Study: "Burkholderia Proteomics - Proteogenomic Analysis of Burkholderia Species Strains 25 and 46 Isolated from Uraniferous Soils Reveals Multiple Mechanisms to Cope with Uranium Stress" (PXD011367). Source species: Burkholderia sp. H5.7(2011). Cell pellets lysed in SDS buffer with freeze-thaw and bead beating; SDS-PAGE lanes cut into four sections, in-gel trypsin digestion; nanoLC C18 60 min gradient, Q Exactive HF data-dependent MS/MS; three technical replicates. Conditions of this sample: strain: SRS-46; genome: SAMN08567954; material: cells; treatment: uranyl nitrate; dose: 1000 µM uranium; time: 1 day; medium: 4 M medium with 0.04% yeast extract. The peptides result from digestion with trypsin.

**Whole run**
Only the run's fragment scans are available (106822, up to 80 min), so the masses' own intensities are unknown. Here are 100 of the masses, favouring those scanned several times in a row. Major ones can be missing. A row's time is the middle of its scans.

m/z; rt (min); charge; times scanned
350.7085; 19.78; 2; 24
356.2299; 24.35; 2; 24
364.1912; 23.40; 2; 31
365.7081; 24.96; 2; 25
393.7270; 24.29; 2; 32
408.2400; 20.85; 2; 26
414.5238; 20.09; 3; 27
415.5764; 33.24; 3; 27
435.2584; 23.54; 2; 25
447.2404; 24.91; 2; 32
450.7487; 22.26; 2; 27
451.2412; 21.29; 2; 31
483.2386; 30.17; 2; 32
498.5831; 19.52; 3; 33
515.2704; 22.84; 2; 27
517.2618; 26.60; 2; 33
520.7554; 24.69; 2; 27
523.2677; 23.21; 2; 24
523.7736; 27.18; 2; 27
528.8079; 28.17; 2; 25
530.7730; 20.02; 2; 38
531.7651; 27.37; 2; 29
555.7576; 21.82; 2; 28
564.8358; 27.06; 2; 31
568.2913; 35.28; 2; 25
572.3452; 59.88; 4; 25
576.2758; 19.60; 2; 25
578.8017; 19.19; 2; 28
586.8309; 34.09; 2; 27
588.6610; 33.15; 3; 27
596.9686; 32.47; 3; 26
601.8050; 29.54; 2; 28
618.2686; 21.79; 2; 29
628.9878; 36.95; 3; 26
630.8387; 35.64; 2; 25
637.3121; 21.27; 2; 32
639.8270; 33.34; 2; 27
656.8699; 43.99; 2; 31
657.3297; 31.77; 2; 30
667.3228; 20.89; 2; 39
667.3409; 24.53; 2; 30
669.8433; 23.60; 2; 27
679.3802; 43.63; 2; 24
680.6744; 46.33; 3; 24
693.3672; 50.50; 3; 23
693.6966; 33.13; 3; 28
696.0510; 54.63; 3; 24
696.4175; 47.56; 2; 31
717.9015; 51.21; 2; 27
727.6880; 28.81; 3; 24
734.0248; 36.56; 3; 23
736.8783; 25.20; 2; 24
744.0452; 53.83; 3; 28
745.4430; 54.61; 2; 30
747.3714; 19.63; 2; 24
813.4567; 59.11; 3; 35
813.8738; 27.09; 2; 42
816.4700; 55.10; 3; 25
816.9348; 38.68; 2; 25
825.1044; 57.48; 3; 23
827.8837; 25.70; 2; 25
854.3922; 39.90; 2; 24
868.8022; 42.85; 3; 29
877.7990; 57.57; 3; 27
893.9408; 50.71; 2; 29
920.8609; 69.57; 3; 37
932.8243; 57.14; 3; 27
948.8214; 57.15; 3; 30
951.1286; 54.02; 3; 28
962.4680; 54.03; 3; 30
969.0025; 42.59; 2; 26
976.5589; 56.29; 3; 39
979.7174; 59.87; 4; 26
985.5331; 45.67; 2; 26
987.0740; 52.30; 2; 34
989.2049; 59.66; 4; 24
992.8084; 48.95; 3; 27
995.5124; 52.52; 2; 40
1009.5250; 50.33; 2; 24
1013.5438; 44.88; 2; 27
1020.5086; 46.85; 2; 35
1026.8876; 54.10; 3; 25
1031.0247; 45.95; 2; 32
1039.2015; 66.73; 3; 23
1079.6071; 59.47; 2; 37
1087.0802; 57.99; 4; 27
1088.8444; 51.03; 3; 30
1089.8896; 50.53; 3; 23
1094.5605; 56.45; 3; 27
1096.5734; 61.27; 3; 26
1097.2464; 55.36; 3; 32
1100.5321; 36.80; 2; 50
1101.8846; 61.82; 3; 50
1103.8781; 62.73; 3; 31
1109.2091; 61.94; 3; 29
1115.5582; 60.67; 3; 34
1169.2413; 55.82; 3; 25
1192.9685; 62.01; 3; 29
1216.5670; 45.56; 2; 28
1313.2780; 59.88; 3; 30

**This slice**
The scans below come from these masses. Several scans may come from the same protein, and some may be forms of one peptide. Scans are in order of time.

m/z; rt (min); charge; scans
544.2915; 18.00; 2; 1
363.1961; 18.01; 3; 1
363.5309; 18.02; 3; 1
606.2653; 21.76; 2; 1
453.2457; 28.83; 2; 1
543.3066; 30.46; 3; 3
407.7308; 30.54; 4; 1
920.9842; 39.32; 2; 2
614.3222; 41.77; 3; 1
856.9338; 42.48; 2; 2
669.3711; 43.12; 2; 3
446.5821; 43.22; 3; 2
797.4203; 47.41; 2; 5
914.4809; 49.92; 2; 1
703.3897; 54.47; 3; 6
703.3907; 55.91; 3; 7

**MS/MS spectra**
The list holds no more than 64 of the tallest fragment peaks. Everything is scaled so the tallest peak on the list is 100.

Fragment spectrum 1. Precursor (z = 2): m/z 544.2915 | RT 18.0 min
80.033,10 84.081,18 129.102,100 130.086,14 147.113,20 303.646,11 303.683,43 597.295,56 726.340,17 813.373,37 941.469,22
Proposed peptide: RIPDDESKK
Confidence: 99%
Alternative assignments: none close
From: CTP synthase (pyrG, A0AA89CH37, Burkholderia cepacia)
Assigned peaks: 129.102: y1-H2O | 597.295: b5 | 813.373: b7 | 941.469: b8 | 147.113: y1 | 84.081: immonium K-NH3 | 726.340: b6 | 130.086: y1-NH3

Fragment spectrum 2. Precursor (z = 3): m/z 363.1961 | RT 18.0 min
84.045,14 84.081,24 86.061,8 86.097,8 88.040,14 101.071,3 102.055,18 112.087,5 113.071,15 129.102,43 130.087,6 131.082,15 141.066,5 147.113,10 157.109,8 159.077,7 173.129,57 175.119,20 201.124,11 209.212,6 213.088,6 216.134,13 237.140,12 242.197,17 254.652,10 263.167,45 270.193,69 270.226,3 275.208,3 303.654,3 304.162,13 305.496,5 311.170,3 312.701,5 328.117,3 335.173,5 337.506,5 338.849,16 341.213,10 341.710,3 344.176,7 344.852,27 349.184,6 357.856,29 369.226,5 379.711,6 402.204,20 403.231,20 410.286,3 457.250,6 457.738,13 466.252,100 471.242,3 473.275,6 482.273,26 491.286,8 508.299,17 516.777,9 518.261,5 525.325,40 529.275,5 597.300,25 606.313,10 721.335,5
Proposed peptide: RIPDDESKK
Confidence: 99%
Alternative assignments: none close
From: CTP synthase (pyrG, A0AA89CH37, Burkholderia cepacia)
Assigned peaks: 270.193: b2 | 129.102: y1-H2O | 482.273: b4 | 597.300: b5 | 84.081: immonium K-NH3 | 175.119: b3-H2O++ | 102.055: immonium E | 242.197: a2 | 88.040: immonium D | 84.045: immonium E-H2O | 237.140: y4-H2O++ | 606.313: y5 | 147.113: y1 | 491.286: y4 | 86.097: immonium L/I | 130.087: y1-NH3 | 473.275: y4-H2O | 112.087: immonium R-NH3 | 721.335: y6 | 471.242: b8++ | 328.117: internal PDD | 303.654: y5++ | 275.208: y2

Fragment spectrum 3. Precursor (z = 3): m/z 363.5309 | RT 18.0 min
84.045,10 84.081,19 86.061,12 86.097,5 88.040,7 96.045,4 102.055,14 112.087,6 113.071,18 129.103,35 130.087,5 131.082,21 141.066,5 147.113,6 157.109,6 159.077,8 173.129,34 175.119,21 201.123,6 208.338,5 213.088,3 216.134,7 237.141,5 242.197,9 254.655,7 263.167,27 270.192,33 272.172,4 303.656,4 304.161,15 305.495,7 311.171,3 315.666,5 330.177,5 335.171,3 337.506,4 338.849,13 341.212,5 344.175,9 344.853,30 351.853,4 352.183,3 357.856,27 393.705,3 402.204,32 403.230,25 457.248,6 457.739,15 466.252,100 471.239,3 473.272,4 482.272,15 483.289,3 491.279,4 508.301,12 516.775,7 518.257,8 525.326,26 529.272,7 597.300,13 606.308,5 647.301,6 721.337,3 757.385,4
Proposed peptide: RIPDDESKK at M+1
Confidence: 99%
Alternative assignments: none close
From: CTP synthase (pyrG, A0AA89CH37, Burkholderia cepacia)
Assigned peaks: 129.103: y1-H2O | 270.192: b2 | 175.119: b3-H2O++ | 84.081: immonium K-NH3 | 304.161: y5++ M+1 | 482.272: b4 | 102.055: immonium E | 597.300: b5 | 84.045: immonium E-H2O | 242.197: a2 | 88.040: immonium D | 147.113: y1 | 112.087: immonium R-NH3 | 130.087: y1-NH3 | 237.141: y4-H2O++ | 86.097: immonium L/I | 606.308: y5 | 303.656: y5++ | 473.272: y4-H2O | 491.279: y4 | 721.337: y6 | 471.239: b8++

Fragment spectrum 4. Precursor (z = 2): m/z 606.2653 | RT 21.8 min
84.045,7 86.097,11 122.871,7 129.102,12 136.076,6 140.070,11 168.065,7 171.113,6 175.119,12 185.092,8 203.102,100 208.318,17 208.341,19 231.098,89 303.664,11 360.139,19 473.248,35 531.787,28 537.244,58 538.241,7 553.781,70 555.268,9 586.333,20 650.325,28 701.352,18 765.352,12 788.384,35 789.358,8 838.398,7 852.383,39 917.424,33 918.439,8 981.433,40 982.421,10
Proposed peptide: TEESDLGGTM(+15.99)R
Confidence: 99%
Alternative assignments: none close
From: CTP synthase (pyrG, A0AA89CH37, Burkholderia cepacia)
Assigned peaks: 203.102: a2 | 231.098: b2 | 537.244: y5 | 981.433: y9 | 852.383: y8 | 473.248: y5-CH4SO | 788.384: y8-CH4SO | 917.424: y9-CH4SO | 650.325: y6 | 586.333: y6-CH4SO | 360.139: b3 | 701.352: y7-CH4SO | 175.119: y1 | 765.352: y7 | 86.097: immonium L/I | 84.045: immonium E-H2O | 171.113: internal LG

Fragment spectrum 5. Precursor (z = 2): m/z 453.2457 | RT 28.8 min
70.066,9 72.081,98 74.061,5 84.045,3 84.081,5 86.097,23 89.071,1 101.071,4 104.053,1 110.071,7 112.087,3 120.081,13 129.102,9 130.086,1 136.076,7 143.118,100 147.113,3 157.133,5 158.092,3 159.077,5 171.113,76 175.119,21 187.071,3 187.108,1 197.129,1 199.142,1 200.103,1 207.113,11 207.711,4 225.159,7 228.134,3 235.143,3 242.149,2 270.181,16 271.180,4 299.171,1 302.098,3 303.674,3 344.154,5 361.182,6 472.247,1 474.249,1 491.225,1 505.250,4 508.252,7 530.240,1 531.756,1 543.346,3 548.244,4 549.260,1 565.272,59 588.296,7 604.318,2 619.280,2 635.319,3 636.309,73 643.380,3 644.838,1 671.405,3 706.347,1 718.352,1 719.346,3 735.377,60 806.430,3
Proposed peptide: AVVAGFGER
Confidence: 99%
Alternative assignments: none close
From: DUF2863 family protein (WK53_00465, A0AAW3NCS7, Burkholderia ubonensis)
Assigned peaks: 143.118: a2 | 72.081: immonium V | 171.113: b2 | 636.309: y6 | 735.377: y7 | 565.272: y5 | 175.119: y1 | 270.181: b3 | 120.081: immonium F | 508.252: y4 | 361.182: y3 | 159.077: internal GE-CO | 344.154: y3-NH3 | 548.244: y5-NH3 | 187.071: internal GE | 158.092: y1-NH3 | 84.045: immonium E-H2O | 112.087: immonium R-NH3 | 228.134: internal VAG | 619.280: y6-NH3 | 718.352: y7-NH3 | 491.225: y4-NH3 | 199.142: internal VV

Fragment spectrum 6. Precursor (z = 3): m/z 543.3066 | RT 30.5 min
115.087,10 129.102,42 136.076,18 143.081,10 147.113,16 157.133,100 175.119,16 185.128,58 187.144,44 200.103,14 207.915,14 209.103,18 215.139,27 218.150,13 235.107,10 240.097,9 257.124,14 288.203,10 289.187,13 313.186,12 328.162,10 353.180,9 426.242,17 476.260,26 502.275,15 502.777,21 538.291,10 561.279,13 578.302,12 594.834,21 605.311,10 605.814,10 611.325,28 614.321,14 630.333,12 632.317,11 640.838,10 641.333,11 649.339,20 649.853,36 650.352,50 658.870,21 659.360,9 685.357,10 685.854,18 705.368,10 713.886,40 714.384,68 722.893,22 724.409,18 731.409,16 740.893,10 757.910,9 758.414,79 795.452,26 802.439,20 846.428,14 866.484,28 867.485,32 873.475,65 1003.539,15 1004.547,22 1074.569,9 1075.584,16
Proposed peptide: LAQQLAHAALGQHAAK
Confidence: 99%
Alternative assignments: none close
From: DUF2863 family protein (WK53_00465, A0AAW3NCS7, Burkholderia ubonensis)
Assigned peaks: 157.133: a2 | 714.384: y14-NH3++ M+1 | 185.128: b2 | 650.352: y13-NH3++ M+1 | 129.102: y1-H2O | 713.886: y14-NH3++ | 649.853: y13-NH3++ | 611.325: y6 | 866.484: y9 | 795.452: y8 | 724.409: y7 | 426.242: y4 | 147.113: y1 | 502.275: y10++ | 1003.539: y10 | 218.150: y2 | 289.187: y3 | 313.186: b3 | 328.162: internal AQQ | 1074.569: y11 | 757.910: y15++

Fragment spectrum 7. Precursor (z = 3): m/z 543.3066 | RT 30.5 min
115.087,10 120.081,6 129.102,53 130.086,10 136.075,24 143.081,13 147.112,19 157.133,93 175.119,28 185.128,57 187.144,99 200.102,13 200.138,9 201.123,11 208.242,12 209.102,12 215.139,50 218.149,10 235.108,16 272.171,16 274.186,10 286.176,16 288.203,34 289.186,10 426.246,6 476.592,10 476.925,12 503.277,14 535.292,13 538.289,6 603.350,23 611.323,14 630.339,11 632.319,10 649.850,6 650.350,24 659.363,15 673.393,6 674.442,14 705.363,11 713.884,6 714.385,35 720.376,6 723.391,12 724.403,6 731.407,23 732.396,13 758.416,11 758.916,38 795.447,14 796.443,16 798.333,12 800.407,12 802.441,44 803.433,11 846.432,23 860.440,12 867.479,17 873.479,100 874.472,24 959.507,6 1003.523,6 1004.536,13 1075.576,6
The same precursor as scan 6 and at about the same time. Recurring here: scan 6's b2, y1, y2, y3, y4, y6, y7 and y8.
Proposed peptide: LAQQLAHAALGQHAAK
Confidence: 99%
Alternative assignments: none close
From: DUF2863 family protein (WK53_00465, A0AAW3NCS7, Burkholderia ubonensis)
Assigned peaks: 157.133: a2 | 185.128: b2 | 129.102: y1-H2O | 147.112: y1 | 611.323: y6 | 795.447: y8 | 732.396: b15-H2O++ | 201.123: y2-NH3 | 289.186: y3 | 218.149: y2 | 130.086: y1-NH3 | 200.138: y2-H2O | 426.246: y4 | 649.850: y13-NH3++ | 713.884: y14-NH3++ | 724.403: y7

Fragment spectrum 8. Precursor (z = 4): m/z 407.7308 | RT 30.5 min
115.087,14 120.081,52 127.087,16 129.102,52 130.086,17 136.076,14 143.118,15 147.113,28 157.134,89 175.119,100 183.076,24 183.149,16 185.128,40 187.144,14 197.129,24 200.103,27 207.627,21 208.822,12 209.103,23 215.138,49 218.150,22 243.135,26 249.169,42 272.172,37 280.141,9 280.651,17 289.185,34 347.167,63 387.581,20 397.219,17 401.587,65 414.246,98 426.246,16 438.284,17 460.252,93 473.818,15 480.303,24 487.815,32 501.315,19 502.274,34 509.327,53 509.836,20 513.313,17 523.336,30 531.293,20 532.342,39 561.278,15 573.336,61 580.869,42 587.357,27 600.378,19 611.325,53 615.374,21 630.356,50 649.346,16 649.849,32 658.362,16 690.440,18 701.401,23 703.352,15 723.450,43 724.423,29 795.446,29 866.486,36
Same neutral mass as scan 6, at another charge and at about the same time. Shared peaks include that scan's y1, y2, y3, y4, y6, y8, y9 and y10++.
Proposed peptide: LAQQLAHAALGQHAAK
Confidence: 99%
Alternative assignments: none close
From: DUF2863 family protein (WK53_00465, A0AAW3NCS7, Burkholderia ubonensis)
Assigned peaks: 157.134: a2 | 611.325: y6 | 129.102: y1-H2O | 185.128: b2 | 866.486: y9 | 289.185: y3 | 502.274: y10++ | 649.849: y13-NH3++ | 795.446: y8 | 147.113: y1 | 218.150: y2 | 130.086: y1-NH3 | 658.362: y13++ | 426.246: y4 | 280.141: internal AHA

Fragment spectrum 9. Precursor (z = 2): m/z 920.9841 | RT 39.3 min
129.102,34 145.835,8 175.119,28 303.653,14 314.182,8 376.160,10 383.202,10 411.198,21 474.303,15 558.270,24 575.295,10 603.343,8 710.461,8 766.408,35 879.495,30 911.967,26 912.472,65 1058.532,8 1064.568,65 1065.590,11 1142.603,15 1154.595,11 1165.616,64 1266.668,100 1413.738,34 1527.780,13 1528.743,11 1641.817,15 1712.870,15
Proposed peptide: KANNFTTGQIYESVIR
Confidence: 99%
Alternative assignments: none close
From: CTP synthase (pyrG, A0AA89CH37, Burkholderia cepacia)
Assigned peaks: 1266.668: y11 | 912.472: parent-NH3++ | 1064.568: y9 | 1165.616: y10 | 766.408: y6 | 1413.738: y12 | 879.495: y7 | 175.119: y1 | 911.967: parent-H2O++ | 558.270: b5-NH3 | 411.198: b4-NH3 | 474.303: y4 | 1641.817: y14 | 1712.870: y15 | 1527.780: y13 | 376.160: internal NNF | 575.295: b5 | 1058.532: b10-NH3 | 603.343: y5 | 314.182: b3

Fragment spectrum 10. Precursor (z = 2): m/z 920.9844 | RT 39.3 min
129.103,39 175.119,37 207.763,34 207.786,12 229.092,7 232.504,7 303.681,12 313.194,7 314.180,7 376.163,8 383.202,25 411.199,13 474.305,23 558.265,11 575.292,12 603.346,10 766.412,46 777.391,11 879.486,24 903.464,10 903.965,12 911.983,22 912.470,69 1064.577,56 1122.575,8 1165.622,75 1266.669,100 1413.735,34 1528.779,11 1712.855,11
Same precursor as scan 9 and at about the same time. Recurring here: scan 9's y5, y6, y7, y9, y10, y11, y12 and y15.
Proposed peptide: KANNFTTGQIYESVIR
Confidence: 99%
Alternative assignments: none close
From: CTP synthase (pyrG, A0AA89CH37, Burkholderia cepacia)
Assigned peaks: 1266.669: y11 | 1165.622: y10 | 912.470: parent-NH3++ | 1064.577: y9 | 766.412: y6 | 175.119: y1 | 1413.735: y12 | 879.486: y7 | 474.305: y4 | 911.983: parent-H2O++ | 411.199: b4-NH3 | 575.292: b5 | 558.265: b5-NH3 | 1712.855: y15 | 777.391: b7 | 603.346: y5 | 376.163: internal NNF | 314.180: b3 | 229.092: internal NN

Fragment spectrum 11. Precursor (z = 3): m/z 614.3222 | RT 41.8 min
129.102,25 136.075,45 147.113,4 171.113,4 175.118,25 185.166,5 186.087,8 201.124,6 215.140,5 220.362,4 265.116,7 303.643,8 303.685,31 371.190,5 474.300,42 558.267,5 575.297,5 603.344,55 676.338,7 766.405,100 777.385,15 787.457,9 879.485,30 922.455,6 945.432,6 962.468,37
Same neutral mass as scan 9, in a different charge state, but 2 min later. The peaks in common include scan 9's b5, y1, y4, y5, y6 and y7.
Proposed peptide: KANNFTTGQIYESVIR
Confidence: 99%
Alternative assignments: none close
From: CTP synthase (pyrG, A0AA89CH37, Burkholderia cepacia)
Assigned peaks: 766.405: y6 | 603.344: y5 | 136.075: immonium Y | 474.300: y4 | 962.468: b9 | 879.485: y7 | 175.118: y1 | 777.385: b7 | 186.087: internal AN | 676.338: b6 | 945.432: b9-NH3 | 575.297: b5 | 558.267: b5-NH3

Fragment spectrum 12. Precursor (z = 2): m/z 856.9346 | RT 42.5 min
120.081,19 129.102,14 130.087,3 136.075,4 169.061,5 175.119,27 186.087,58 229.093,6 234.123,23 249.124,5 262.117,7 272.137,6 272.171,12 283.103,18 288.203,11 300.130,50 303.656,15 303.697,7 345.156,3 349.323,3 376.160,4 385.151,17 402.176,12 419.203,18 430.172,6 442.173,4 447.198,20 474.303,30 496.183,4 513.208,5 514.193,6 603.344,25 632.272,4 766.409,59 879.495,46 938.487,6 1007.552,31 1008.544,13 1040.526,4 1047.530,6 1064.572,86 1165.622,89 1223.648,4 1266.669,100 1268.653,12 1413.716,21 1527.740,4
Compared with scan 11, the neutral mass is about 128.09 Da lighter. The peaks in common include that scan's y1, y4, y5, y6 and y7. Moved by the same mass: scan 11's b5 to 447.198 (b4 here).
Proposed peptide: ANNFTTGQIYESVIR
Confidence: 99%
Alternative assignments: none close
From: CTP synthase (pyrG, A0AA89CH37, Burkholderia cepacia)
Assigned peaks: 1266.669: y11 | 1165.622: y10 | 1064.572: y9 | 766.409: y6 | 186.087: b2 | 300.130: b3 | 879.495: y7 | 1007.552: y8 | 474.303: y4 | 175.119: y1 | 603.344: y5 | 234.123: internal NF-CO | 447.198: b4 | 120.081: immonium F | 283.103: b3-NH3 | 419.203: a4 | 288.203: y2 | 262.117: internal NF | 272.137: a3 | 229.093: internal NN | 430.172: b4-NH3 | 169.061: b2-NH3 | 249.124: internal FT | 632.272: b6-NH3 | 136.075: immonium Y | 376.160: internal NNF

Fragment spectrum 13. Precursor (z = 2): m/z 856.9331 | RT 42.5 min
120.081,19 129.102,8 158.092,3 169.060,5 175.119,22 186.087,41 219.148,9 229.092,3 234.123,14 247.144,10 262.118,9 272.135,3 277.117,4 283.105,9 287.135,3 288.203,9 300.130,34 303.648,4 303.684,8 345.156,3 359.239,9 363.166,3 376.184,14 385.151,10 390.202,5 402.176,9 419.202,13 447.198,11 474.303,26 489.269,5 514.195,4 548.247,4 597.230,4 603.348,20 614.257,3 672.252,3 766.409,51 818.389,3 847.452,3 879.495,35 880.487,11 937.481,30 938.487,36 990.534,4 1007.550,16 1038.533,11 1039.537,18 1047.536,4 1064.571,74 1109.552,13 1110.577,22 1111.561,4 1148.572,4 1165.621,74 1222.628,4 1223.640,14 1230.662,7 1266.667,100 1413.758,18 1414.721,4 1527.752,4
Same precursor as scan 12 and at about the same time. Recurring here: that scan's y4, y5, y6, y7, y8, y9, y10 and y11.
Proposed peptide: ANNFTTGQIYESVIR
Confidence: 99%
Alternative assignments: none close
From: CTP synthase (pyrG, A0AA89CH37, Burkholderia cepacia)
Assigned peaks: 1266.667: y11 | 1165.621: y10 | 1064.571: y9 | 766.409: y6 | 186.087: b2 | 879.495: y7 | 300.130: b3 | 474.303: y4 | 175.119: y1 | 603.348: y5 | 120.081: immonium F | 1007.550: y8 | 234.123: internal NF-CO | 419.202: a4 | 447.198: b4 | 262.118: internal NF | 283.105: b3-NH3 | 288.203: y2 | 169.060: b2-NH3 | 1047.536: y9-NH3 | 548.247: b5 | 363.166: internal NFT | 345.156: internal NFT-H2O | 272.135: a3 | 229.092: internal NN | 287.135: internal TGQ | 158.092: a2

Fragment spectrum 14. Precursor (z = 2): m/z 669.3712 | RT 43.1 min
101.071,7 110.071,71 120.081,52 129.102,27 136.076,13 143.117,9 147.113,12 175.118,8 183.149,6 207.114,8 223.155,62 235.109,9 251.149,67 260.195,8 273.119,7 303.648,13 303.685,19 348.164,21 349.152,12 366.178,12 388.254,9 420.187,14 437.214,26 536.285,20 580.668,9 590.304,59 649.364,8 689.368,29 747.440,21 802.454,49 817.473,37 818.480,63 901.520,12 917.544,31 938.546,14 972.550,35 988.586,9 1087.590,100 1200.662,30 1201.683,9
Proposed peptide: HLDAVLVPGGFGR
Confidence: 99%
Alternative assignments: none close
From: CTP synthase (pyrG, A0AA89CH37, Burkholderia cepacia)
Assigned peaks: 1087.590: y11 | 110.071: immonium H | 251.149: b2 | 223.155: a2 | 590.304: y6 | 120.081: immonium F | 802.454: y8 | 972.550: y10 | 1200.662: y12 | 689.368: y7 | 437.214: b4 | 348.164: b3-H2O | 536.285: b5 | 901.520: y9 | 366.178: b3 | 649.364: b6 | 175.118: y1

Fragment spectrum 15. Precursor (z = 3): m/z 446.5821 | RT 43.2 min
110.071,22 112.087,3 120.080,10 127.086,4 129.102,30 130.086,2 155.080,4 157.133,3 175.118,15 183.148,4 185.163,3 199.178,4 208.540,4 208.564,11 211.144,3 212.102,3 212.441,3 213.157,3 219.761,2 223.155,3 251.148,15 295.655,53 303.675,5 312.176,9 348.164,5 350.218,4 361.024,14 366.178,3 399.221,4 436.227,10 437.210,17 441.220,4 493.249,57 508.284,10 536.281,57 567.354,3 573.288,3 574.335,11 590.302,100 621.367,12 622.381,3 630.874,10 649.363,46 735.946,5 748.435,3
The same neutral mass as scan 14, in a different charge state and at about the same time. Shared peaks include scan 14's b2, b3, b4, b5, b6, y1 and y6.
Proposed peptide: HLDAVLVPGGFGR
Confidence: 99%
Alternative assignments: none close
From: CTP synthase (pyrG, A0AA89CH37, Burkholderia cepacia)
Assigned peaks: 590.302: y6 | 493.249: y5 | 536.281: b5 | 295.655: y6++ | 649.363: b6 | 110.071: immonium H | 437.210: b4 | 175.118: y1 | 251.148: b2 | 621.367: a6 | 120.080: immonium F | 436.227: y4 | 508.284: a5 | 348.164: b3-H2O | 127.086: internal PG-CO | 155.080: internal PG | 399.221: internal LDAV | 366.178: b3 | 212.102: internal PGG | 748.435: b7 | 112.087: immonium R-NH3 | 223.155: a2 | 213.157: internal VL | 185.163: internal VL-CO

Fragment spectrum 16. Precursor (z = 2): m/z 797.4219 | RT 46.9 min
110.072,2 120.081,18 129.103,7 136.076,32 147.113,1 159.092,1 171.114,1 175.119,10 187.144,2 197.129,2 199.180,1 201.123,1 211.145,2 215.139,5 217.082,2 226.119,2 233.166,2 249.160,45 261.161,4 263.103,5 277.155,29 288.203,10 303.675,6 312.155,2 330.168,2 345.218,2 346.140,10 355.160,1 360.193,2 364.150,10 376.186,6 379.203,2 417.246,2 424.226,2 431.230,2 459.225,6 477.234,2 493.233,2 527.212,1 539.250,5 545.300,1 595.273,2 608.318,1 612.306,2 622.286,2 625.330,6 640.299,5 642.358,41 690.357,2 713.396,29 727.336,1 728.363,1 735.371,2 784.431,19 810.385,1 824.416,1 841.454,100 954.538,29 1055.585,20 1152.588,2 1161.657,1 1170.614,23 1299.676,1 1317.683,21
Proposed peptide: YLFDTLGAAPQELR
Confidence: 99%
Alternative assignments: none close
From: DUF2863 family protein (WK53_00465, A0AAW3NCS7, Burkholderia ubonensis)
Assigned peaks: 841.454: y8 | 249.160: a2 | 642.358: y5 | 136.076: immonium Y | 277.155: b2 | 954.538: y9 | 713.396: y6 | 1170.614: y11 | 1317.683: y12 | 1055.585: y10 | 784.431: y7 | 120.081: immonium F | 288.203: y2 | 175.119: y1 | 364.150: internal FDT | 346.140: internal FDT-H2O | 625.330: y5-NH3 | 376.186: internal LFD | 263.103: internal FD | 215.139: internal TL | 539.250: b4 | 640.299: b5 | 261.161: internal LF | 477.234: internal LFDT | 217.082: internal DT | 197.129: internal TL-H2O | 233.166: internal LF-CO | 735.371: b6-H2O | 187.144: internal TL-CO | 226.119: internal PQ | 424.226: b3 | 330.168: internal DTL | 417.246: y3 | 312.155: internal DTL-H2O | 622.286: b5-H2O | 612.306: a5 | 1299.676: y12-H2O | 545.300: y4 | 171.114: internal LG | 355.160: internal PQE

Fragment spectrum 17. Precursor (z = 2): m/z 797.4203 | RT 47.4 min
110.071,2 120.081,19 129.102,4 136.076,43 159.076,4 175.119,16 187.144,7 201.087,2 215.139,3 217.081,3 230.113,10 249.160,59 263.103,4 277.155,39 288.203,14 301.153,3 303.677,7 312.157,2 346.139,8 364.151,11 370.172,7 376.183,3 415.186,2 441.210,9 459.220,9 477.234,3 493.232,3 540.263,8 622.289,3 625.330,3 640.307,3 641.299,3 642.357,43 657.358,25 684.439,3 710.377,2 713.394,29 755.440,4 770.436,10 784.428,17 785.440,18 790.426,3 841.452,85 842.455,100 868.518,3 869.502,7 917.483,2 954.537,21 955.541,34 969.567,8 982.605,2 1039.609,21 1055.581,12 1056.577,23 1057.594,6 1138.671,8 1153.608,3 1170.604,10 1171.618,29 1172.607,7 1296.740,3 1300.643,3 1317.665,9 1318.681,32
The same precursor as scan 16 and at about the same time. Shared peaks include that scan's y2, y5, y6, y7, y8, y9, y10 and y11.
Proposed peptide: YLFDTLGAAPQELR
Confidence: 99%
Alternative assignments: none close
From: DUF2863 family protein (WK53_00465, A0AAW3NCS7, Burkholderia ubonensis)
Assigned peaks: 841.452: y8 | 249.160: a2 | 642.357: y5 | 136.076: immonium Y | 277.155: b2 | 713.394: y6 | 954.537: y9 | 120.081: immonium F | 784.428: y7 | 175.119: y1 | 288.203: y2 | 1055.581: y10 | 364.151: internal FDT | 1170.604: y11 | 346.139: internal FDT-H2O | 187.144: internal TL-CO | 263.103: internal FD | 215.139: internal TL | 217.081: internal DT | 622.289: b5-H2O | 477.234: internal LFDT | 625.330: y5-NH3 | 1300.643: y12-NH3

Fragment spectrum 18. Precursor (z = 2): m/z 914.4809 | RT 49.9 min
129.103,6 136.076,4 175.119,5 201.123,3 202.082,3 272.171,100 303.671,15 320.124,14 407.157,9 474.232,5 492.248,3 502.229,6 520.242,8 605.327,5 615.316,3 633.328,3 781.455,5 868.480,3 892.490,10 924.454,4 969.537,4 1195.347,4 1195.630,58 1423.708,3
Proposed peptide: LSFGDLPETSPILADPR
Confidence: 99%
Alternative assignments: none close
From: a variant or close relative of DUF2863 family protein (WK53_00465, A0AAW3NCS7, Burkholderia ubonensis)
Assigned peaks: 272.171: y2 | 1195.630: y11 | 320.124: internal FGD | 407.157: internal SFGD | 520.242: b5 | 502.229: b5-H2O | 781.455: y7 | 605.327: a6 | 175.119: y1 | 969.537: y9 | 615.316: b6-H2O | 868.480: y8 | 492.248: a5 | 201.123: b2 | 633.328: b6

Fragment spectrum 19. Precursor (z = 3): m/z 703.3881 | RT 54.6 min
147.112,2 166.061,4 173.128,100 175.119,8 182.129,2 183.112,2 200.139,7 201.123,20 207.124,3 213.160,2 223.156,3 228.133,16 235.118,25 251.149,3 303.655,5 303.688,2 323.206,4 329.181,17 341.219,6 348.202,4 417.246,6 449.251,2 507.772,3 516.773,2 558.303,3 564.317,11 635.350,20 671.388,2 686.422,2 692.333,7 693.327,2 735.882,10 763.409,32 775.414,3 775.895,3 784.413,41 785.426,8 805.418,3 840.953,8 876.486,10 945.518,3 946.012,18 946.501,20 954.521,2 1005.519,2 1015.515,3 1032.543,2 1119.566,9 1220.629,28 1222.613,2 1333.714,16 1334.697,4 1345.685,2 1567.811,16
Proposed peptide: TVQVIPHITNEIQAFIER
Confidence: 99%
Alternative assignments: none close
From: CTP synthase (pyrG, A0AA89CH37, Burkholderia cepacia)
Assigned peaks: 173.128: a2 | 784.413: y13++ | 763.409: y6 | 1220.629: y10 | 235.118: internal PH | 635.350: y5 | 201.123: b2 | 946.012: y16-NH3++ | 329.181: b3 | 1333.714: y11 | 1567.811: y13 | 228.133: internal VQ | 564.317: y4 | 735.882: y12++ | 876.486: y7 | 1119.566: y9 | 175.119: y1 | 840.953: y14++ | 692.333: internal PHITNE | 200.139: internal VQ-CO | 417.246: y3 | 341.219: internal QVI | 348.202: internal IPH | 945.518: y16-H2O++ | 251.149: internal HI | 207.124: internal PH-CO | 223.156: internal HI-CO | 775.895: y13-NH3++ | 775.414: y13-H2O++ | 954.521: y16++ | 1005.519: y8 | 183.112: b2-H2O | 213.160: internal VI | 449.251: internal PHIT

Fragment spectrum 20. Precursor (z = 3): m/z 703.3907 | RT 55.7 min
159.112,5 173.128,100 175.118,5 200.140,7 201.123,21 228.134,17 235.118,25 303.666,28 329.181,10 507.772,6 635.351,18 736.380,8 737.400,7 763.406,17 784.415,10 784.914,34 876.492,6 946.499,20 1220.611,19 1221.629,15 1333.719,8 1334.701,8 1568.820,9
The same precursor as scan 19. The peaks in common include that scan's b3, y1, y5, y6, y7, y10, y11 and y13++.
Proposed peptide: TVQVIPHITNEIQAFIER
Confidence: 99%
Alternative assignments: none close
From: CTP synthase (pyrG, A0AA89CH37, Burkholderia cepacia)
Assigned peaks: 173.128: a2 | 235.118: internal PH | 201.123: b2 | 1220.611: y10 | 635.351: y5 | 763.406: y6 | 228.134: internal VQ | 329.181: b3 | 784.415: y13++ | 1333.719: y11 | 200.140: internal VQ-CO | 737.400: b13++ | 876.492: y7 | 175.118: y1

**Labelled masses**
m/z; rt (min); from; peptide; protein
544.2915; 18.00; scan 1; RIPDDESKK; pyrG
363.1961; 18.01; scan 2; RIPDDESKK; pyrG
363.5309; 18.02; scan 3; RIPDDESKK at M+1; pyrG
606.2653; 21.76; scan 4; TEESDLGGTM(+15.99)R; pyrG
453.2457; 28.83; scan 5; AVVAGFGER; DUF2863 family protein (A0AAW3NCS7)
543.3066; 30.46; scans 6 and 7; LAQQLAHAALGQHAAK; DUF2863 family protein (A0AAW3NCS7)
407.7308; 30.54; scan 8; LAQQLAHAALGQHAAK; DUF2863 family protein (A0AAW3NCS7)
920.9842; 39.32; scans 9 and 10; KANNFTTGQIYESVIR; pyrG
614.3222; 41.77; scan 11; KANNFTTGQIYESVIR; pyrG
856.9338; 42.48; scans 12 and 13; ANNFTTGQIYESVIR; pyrG
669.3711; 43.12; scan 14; HLDAVLVPGGFGR; pyrG
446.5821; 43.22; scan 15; HLDAVLVPGGFGR; pyrG
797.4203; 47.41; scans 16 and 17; YLFDTLGAAPQELR; DUF2863 family protein (A0AAW3NCS7)
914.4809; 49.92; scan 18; LSFGDLPETSPILADPR; a variant or close relative of DUF2863 family protein (A0AAW3NCS7)
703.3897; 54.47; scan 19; TVQVIPHITNEIQAFIER; pyrG
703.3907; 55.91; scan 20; TVQVIPHITNEIQAFIER; pyrG

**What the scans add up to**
- Scans 1, 2, 3, 4, 9, 10, 11, 12, 13, 14, 15, 19 and 20: 6 peptides of CTP synthase (pyrG, A0AA89CH37, Burkholderia cepacia). These scans cover residues 85-100, 111-128, 219-227, 347-359 and 434-444 of its 552 residues.
- Scans 5, 6, 7, 8, 16, 17 and 18: 4 peptides of DUF2863 family protein (WK53_00465, A0AAW3NCS7, Burkholderia ubonensis) or of its close relatives.